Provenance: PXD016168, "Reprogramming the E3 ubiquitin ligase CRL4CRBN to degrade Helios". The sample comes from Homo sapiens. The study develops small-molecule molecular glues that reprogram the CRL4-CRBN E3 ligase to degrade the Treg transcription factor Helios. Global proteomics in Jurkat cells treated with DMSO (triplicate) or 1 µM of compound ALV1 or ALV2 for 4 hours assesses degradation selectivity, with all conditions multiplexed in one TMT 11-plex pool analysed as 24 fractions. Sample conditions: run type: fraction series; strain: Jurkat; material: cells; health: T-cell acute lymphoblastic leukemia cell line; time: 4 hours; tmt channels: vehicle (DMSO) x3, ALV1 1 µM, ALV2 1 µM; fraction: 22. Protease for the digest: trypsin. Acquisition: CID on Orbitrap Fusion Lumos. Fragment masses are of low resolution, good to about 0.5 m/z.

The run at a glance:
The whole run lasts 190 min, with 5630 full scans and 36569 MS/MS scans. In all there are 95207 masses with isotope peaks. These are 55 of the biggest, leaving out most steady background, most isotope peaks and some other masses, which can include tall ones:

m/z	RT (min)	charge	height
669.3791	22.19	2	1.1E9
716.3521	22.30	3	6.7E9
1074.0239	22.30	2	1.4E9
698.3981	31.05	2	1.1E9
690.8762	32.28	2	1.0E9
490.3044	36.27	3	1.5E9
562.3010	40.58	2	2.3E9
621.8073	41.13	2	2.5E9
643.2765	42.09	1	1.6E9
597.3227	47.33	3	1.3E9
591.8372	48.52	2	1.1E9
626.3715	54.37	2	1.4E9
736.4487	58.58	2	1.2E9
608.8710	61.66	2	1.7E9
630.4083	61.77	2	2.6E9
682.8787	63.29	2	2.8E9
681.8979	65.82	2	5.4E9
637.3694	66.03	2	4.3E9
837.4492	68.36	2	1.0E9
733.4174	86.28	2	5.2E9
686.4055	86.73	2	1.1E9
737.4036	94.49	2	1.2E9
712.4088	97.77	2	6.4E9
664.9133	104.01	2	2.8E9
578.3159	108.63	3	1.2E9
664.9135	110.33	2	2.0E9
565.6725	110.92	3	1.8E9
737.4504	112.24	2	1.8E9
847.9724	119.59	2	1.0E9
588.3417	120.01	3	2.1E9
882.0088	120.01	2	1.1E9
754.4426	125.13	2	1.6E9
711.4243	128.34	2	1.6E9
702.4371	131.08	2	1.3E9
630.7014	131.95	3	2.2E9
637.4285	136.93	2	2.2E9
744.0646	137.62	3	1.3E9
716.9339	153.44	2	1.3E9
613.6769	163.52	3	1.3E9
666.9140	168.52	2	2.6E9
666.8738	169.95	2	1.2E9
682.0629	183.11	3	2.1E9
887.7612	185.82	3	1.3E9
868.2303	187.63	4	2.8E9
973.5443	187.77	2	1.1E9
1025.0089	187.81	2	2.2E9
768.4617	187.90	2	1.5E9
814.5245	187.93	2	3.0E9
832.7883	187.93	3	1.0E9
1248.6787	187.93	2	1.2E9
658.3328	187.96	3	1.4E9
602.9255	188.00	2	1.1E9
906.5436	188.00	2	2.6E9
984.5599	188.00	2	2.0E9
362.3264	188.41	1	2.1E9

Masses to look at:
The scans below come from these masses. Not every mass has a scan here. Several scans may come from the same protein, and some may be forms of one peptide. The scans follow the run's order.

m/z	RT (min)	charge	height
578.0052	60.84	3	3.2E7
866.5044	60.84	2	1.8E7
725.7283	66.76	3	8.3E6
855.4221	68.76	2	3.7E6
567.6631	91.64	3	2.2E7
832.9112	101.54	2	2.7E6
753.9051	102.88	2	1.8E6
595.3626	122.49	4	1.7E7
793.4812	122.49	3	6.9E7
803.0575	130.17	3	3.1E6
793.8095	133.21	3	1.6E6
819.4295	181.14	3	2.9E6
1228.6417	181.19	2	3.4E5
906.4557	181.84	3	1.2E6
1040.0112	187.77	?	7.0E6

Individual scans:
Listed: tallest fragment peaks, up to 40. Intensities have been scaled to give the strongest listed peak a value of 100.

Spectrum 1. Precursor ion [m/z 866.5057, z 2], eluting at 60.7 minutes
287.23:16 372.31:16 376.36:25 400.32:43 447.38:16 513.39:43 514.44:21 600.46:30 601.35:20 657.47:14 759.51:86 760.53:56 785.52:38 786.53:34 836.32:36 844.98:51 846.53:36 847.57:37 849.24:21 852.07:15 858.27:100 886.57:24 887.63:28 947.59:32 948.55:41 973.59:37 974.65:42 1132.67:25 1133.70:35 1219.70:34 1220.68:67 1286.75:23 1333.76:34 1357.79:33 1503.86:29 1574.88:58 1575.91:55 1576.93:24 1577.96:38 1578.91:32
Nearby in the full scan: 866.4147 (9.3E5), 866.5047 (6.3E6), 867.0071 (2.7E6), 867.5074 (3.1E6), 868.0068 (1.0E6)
Matched peaks: 287.23 (b1), 372.31 (a2), 376.36 (y1), 400.32 (b2), 447.38 (y2), 513.39 (b3), 600.46 (b4), 657.47 (b5), 759.51 (y5), 785.52 (b6), 846.53 (y6), 886.57 (b7), 947.59 (y7), 973.59 (b8), 1132.67 (y9), 1219.70 (y10)
Sequence: (tmt)-GLLSGQTSPTNAK(tmt) (prob. 0.99)
Source protein: BLOC-1-related complex subunit 5 (BORCS5, Q969J3)

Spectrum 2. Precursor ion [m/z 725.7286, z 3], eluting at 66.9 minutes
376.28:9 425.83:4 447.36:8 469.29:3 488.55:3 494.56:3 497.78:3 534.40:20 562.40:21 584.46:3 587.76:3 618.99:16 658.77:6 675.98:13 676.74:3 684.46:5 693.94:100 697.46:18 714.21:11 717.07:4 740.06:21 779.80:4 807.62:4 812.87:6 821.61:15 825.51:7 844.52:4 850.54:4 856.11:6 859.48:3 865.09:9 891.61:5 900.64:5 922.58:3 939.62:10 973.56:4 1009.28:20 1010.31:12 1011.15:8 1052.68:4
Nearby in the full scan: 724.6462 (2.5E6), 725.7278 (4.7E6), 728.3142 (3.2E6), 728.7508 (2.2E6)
Matched peaks: 376.28 (y1), 425.83 (b6^2), 447.36 (y2), 469.29 (b7^2), 497.78 (b8^2), 534.40 (y3), 562.40 (b9^2), 584.46 (b4), 618.99 (b10^2), 675.98 (b11^2), 697.46 (y4), 740.06 (b12^2), 821.61 (b13^2), 825.51 (y5), 850.54 (b6), 865.09 (b14^2), 900.64 (b15^2), 922.58 (y6-NH3), 939.62 (y6), 1052.68 (y7)
Sequence: (tmt)-IIAGHESGELNQYSAK(tmt) (prob. 0.99)
Source protein: Eukaryotic translation initiation factor 3 subunit I (EIF3I, Q13347)

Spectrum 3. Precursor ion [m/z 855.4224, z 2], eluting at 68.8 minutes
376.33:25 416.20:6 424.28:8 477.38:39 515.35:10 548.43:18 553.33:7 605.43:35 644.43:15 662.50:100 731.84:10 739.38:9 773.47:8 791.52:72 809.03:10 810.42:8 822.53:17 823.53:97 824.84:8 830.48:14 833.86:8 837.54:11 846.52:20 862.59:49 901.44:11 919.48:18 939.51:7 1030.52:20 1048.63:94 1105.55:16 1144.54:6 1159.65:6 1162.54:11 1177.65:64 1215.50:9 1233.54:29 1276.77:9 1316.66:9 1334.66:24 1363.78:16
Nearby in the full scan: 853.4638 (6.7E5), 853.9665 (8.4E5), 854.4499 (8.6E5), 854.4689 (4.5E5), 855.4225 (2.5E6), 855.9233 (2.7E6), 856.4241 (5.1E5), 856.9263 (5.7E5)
Matched peaks: 376.33 (y1), 416.20 (b4-H2O), 477.38 (y2), 515.35 (b5-H2O), 548.43 (y3), 605.43 (y4), 644.43 (y5-H2O or b6-H2O), 662.50 (y5), 731.84 (y12^2), 773.47 (y6-H2O), 791.52 (y6), 830.48 (b7-H2O), 846.52 (p-H2O^2), 862.59 (y7), 901.44 (b8-H2O), 919.48 (b8), 1030.52 (b9-H2O), 1048.63 (y8), 1105.55 (b10), 1144.54 (b11-H2O), 1159.65 (y9-H2O), 1162.54 (b11), 1177.65 (y9), 1215.50 (b12-H2O), 1233.54 (b12), 1276.77 (y10), 1316.66 (b13-H2O), 1334.66 (b13), 1363.78 (y11)
Sequence: SC(cam)VSVEWAEGGATK(tmt) (prob. 0.99)
Source protein: Kinesin-like protein KIF2C (KIF2C, Q99661)

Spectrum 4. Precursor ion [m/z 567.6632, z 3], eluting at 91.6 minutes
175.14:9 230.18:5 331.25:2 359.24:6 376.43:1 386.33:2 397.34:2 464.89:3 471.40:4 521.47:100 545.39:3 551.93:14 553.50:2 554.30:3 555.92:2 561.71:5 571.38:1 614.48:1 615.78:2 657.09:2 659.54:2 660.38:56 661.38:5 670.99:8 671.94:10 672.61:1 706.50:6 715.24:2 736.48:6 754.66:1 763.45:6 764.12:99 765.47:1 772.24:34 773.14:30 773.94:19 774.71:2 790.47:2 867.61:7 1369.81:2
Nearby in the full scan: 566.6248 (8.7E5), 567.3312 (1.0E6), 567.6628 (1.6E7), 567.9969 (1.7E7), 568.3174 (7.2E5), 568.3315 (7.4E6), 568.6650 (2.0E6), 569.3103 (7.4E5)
Matched peaks: 175.14 (y1), 331.25 (a1), 359.24 (b1), 464.89 (y6^2), 521.47 (y7^2), 545.39 (b2), 554.30 (y5-NH3), 561.71 (p-H2O^3), 571.38 (y5), 660.38 (b3), 661.38 (b3 iso1), 670.99 (b7^2), 671.94 (y9^2), 706.50 (b8^2), 764.12 (b9^2)
Sequence: (tmt)-EWDLK(tmt)PIADR (prob. 0.99)
Source protein: Delta-1-pyrroline-5-carboxylate dehydrogenase, mitochondrial (ALDH4A1, P30038)

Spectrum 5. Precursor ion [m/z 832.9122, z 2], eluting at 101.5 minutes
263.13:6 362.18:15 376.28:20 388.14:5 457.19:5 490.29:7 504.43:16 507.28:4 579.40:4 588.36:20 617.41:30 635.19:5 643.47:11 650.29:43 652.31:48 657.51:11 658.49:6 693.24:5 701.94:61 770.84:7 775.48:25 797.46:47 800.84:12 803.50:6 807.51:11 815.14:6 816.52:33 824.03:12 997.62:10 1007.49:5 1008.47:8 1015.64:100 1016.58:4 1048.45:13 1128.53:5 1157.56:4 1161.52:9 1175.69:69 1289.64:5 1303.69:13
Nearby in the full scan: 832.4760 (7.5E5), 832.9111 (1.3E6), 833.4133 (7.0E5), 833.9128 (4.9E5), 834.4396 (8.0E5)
Matched peaks: no assignments
Sequence: no reliable match

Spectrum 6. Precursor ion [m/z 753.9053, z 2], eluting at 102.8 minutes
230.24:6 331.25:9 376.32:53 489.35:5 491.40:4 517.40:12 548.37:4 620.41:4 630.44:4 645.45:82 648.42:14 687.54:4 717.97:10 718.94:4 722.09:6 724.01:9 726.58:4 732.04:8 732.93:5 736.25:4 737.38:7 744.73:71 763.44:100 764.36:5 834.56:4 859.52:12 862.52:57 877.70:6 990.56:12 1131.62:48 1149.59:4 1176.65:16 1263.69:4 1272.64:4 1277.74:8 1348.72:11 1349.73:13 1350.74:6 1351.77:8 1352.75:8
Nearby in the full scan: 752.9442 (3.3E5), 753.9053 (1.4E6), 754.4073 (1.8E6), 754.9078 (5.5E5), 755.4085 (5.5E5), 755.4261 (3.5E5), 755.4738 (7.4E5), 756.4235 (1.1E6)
Matched peaks: 331.25 (b1), 376.32 (y1), 489.35 (a2), 491.40 (y2), 517.40 (b2), 548.37 (y3), 620.41 (a3), 630.44 (b3-H2O), 645.45 (y4), 648.42 (b3), 726.58 (y5-H2O), 744.73 (p-H2O^2), 763.44 (b4), 764.36 (b4 iso1), 834.56 (a5), 859.52 (y6), 862.52 (b5), 990.56 (y7), 1131.62 (b8), 1176.65 (y8)
Sequence: (tmt)-TWMDVPGDK(tmt) (prob. 0.99)
Source protein: Vacuolar protein sorting-associated protein 4B (VPS4B, O75351) (or a close relative)

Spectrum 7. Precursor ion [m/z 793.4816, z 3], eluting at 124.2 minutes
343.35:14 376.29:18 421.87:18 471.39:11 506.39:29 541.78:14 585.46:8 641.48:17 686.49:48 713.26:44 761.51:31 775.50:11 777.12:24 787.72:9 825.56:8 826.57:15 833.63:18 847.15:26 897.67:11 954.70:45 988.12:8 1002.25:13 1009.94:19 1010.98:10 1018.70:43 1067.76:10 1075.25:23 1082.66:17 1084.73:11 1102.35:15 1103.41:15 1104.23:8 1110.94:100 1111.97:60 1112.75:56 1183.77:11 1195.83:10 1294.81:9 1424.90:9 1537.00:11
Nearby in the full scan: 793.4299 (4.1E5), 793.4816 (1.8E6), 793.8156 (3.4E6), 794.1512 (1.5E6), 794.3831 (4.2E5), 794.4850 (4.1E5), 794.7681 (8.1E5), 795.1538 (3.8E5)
Matched peaks: 343.35 (b1), 376.29 (y1), 421.87 (y5^2), 471.39 (b2), 506.39 (b7^2), 541.78 (b8^2), 585.46 (b3), 686.49 (y4), 713.26 (y11^2), 777.12 (y12^2), 787.72 (p-H2O^3), 825.56 (y5-NH3), 826.57 (b5), 833.63 (y13^2), 847.15 (b13^2), 897.67 (y14^2), 954.70 (y15^2 or b6), 1002.25 (b16^2), 1018.70 (y16^2), 1067.76 (y7-NH3), 1082.66 (b8), 1084.73 (y7), 1183.77 (y8), 1195.83 (b9), 1294.81 (b10), 1424.90 (y11), 1537.00 (b12)
Sequence: (tmt)-LQNQLQGAIVIERPNVK(tmt) (prob. 0.99)
Source protein: Vacuolar protein sorting-associated protein 4B (VPS4B, O75351)

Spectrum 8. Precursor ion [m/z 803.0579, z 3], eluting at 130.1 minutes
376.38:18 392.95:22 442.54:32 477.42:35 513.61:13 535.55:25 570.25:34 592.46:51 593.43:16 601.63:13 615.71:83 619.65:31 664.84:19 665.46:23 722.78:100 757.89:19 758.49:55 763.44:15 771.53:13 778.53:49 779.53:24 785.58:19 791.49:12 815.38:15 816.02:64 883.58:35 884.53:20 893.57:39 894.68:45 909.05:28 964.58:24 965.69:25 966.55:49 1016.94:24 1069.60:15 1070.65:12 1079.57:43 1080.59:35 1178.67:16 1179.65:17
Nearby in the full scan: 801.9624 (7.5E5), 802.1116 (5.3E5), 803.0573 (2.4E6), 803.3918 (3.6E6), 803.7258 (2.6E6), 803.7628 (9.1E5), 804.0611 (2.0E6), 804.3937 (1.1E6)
Matched peaks: 376.38 (y1), 392.95 (b6^2), 442.54 (b7^2), 477.42 (y2), 535.55 (b8^2), 592.46 (y3), 593.43 (y3 iso1), 615.71 (b9^2), 664.84 (b10^2), 722.78 (b11^2), 757.89 (b12^2), 778.53 (y4), 779.53 (y4 iso1), 815.38 (b13^2), 883.58 (b7), 884.53 (b7 iso1), 893.57 (y5), 964.58 (y6), 1016.94 (b16^2), 1069.60 (b8), 1070.65 (b8 iso1), 1079.57 (y7), 1080.59 (y7 iso1), 1178.67 (y8)
Sequence: (tmt)-MGHTGAVWC(cam)VDADWDTK(tmt) (prob. 0.99)
Source protein: Eukaryotic translation initiation factor 3 subunit I (EIF3I, Q13347)

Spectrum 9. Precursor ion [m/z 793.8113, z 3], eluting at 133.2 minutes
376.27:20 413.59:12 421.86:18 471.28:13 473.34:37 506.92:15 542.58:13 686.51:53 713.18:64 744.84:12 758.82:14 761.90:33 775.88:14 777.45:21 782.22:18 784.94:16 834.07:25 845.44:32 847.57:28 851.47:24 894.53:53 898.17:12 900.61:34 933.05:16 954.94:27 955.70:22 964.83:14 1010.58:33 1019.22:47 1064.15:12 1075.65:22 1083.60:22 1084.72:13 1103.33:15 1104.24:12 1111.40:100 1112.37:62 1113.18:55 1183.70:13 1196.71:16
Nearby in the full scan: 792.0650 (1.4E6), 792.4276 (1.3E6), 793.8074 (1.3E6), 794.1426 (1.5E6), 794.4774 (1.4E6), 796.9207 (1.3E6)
Relative to scan 7, this peptide measures about 0.99 Da heavier. Shared peaks include that scan's y1, y4, y5^2, y8, y11^2, y12^2, y13^2 and y14^2.
Matched peaks: 376.27 (y1), 421.86 (y5^2), 471.28 (b2), 506.92 (b7^2), 542.58 (b8^2), 686.51 (y4), 713.18 (y11^2), 777.45 (y12^2), 834.07 (y13^2), 847.57 (b13^2), 898.17 (y14^2), 954.94 (y15^2), 1019.22 (y16^2), 1083.60 (b8), 1183.70 (y8), 1196.71 (b9)
Sequence: (tmt)-LQNQLQ(deam)GAIVIERPNVK(tmt) (prob. 0.90)
Source protein: Vacuolar protein sorting-associated protein 4B (VPS4B, O75351)

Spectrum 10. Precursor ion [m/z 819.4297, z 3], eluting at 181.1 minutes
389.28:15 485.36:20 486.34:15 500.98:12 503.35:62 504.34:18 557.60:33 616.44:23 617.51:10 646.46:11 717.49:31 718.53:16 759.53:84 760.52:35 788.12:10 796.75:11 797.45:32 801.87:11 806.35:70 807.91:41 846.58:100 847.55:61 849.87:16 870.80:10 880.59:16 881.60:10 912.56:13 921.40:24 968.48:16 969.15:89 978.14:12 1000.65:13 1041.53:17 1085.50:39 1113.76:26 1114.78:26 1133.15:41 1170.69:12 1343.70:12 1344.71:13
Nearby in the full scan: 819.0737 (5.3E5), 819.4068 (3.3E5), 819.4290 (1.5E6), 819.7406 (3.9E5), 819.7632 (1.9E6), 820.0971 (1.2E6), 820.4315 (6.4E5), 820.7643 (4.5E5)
Matched peaks: 389.28 (y3), 485.36 (y4-H2O), 500.98 (b8^2), 503.35 (y4), 504.34 (y4 iso1), 557.60 (b9^2), 616.44 (y5), 617.51 (y5 iso1), 646.46 (b4), 717.49 (y6), 718.53 (y6 iso1), 759.53 (b5), 760.52 (b5 iso1), 806.35 (y14^2), 846.58 (b6), 847.55 (b6 iso1), 849.87 (y15^2), 870.80 (b14^2), 880.59 (y7), 881.60 (y7 iso1), 921.40 (b15^2), 968.48 (b16-H2O^2), 1000.65 (b8), 1085.50 (b18^2), 1113.76 (b9), 1343.70 (y11)
Sequence: (tmt)-MIATISPGISSC(cam)EYTLNTLR (prob. 0.99)
Source protein: Kinesin-like protein KIF2C (KIF2C, Q99661)

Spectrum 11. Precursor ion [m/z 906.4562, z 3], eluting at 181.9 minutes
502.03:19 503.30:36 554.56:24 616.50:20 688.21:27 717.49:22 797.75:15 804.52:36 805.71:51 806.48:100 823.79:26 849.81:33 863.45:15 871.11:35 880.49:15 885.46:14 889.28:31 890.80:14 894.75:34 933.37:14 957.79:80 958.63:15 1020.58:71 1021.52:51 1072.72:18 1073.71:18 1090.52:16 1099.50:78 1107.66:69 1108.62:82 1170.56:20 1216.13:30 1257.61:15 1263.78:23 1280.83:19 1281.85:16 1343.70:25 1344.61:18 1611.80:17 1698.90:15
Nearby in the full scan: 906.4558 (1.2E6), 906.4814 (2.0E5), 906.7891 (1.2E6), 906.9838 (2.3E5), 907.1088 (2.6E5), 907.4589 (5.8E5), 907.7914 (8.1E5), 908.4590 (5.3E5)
Against scan 10, the neutral mass is about 261.08 Da heavier. The peaks in common include scan 10's y4, y5, y6, y7, y11 and y15^2. Shifted by that mass, divided by the ion's charge: scan 10's b5 to 1020.58 (b7 here), b6 to 1107.66 (b8 here), b9^2 to 688.21 (b11^2 here).
Matched peaks: 503.30 (y4), 554.56 (b8^2), 616.50 (y5), 688.21 (b11^2), 717.49 (y6), 805.71 (y14^2), 806.48 (b5), 849.81 (y15^2), 863.45 (y7-NH3), 880.49 (y7), 1020.58 (b7), 1021.52 (b7 iso1), 1107.66 (b8), 1343.70 (y11), 1344.61 (y11 iso1)
Sequence: (tmt)-TC(cam)MIATISPGISSC(cam)EYTLNTLR (prob. 0.90)
Source protein: Kinesin-like protein KIF2C (KIF2C, Q99661)

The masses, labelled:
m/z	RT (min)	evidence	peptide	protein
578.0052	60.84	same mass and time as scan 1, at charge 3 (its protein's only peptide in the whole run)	(tmt)-GLLSGQTSPTNAK(tmt)	BORCS5 (rests on one peptide)
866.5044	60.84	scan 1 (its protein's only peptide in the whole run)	(tmt)-GLLSGQTSPTNAK(tmt)	BORCS5 (rests on one peptide)
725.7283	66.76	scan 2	(tmt)-IIAGHESGELNQYSAK(tmt)	EIF3I
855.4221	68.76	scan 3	SC(cam)VSVEWAEGGATK(tmt)	KIF2C
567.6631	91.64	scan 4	(tmt)-EWDLK(tmt)PIADR	ALDH4A1
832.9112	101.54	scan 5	no label	-
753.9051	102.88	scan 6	(tmt)-TWMDVPGDK(tmt)	VPS4B (or a close relative)
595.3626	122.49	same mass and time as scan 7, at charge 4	(tmt)-LQNQLQGAIVIERPNVK(tmt)	VPS4B
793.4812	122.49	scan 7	(tmt)-LQNQLQGAIVIERPNVK(tmt)	VPS4B
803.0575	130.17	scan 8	(tmt)-MGHTGAVWC(cam)VDADWDTK(tmt)	EIF3I
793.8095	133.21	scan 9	(tmt)-LQNQLQ(deam)GAIVIERPNVK(tmt)	VPS4B
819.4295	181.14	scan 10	(tmt)-MIATISPGISSC(cam)EYTLNTLR	KIF2C
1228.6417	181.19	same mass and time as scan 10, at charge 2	(tmt)-MIATISPGISSC(cam)EYTLNTLR	KIF2C
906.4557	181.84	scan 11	(tmt)-TC(cam)MIATISPGISSC(cam)EYTLNTLR	KIF2C
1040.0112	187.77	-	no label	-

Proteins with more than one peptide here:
- Scans 2 and 8: 2 peptides of Eukaryotic translation initiation factor 3 subunit I (EIF3I, Q13347). These scans cover residues 49-65 and 161-176 of its 325 residues.
- Scans 3, 10 and 11: 3 peptides of Kinesin-like protein KIF2C (KIF2C, Q99661). These scans cover residues 39-52 and 559-580 of its 725 residues.
- Scans 6, 7 and 9: 2 peptides of Vacuolar protein sorting-associated protein 4B (VPS4B, O75351). These scans cover residues 116-132 and 395-403 of its 444 residues. 1 of the peptides could also come from a close relative.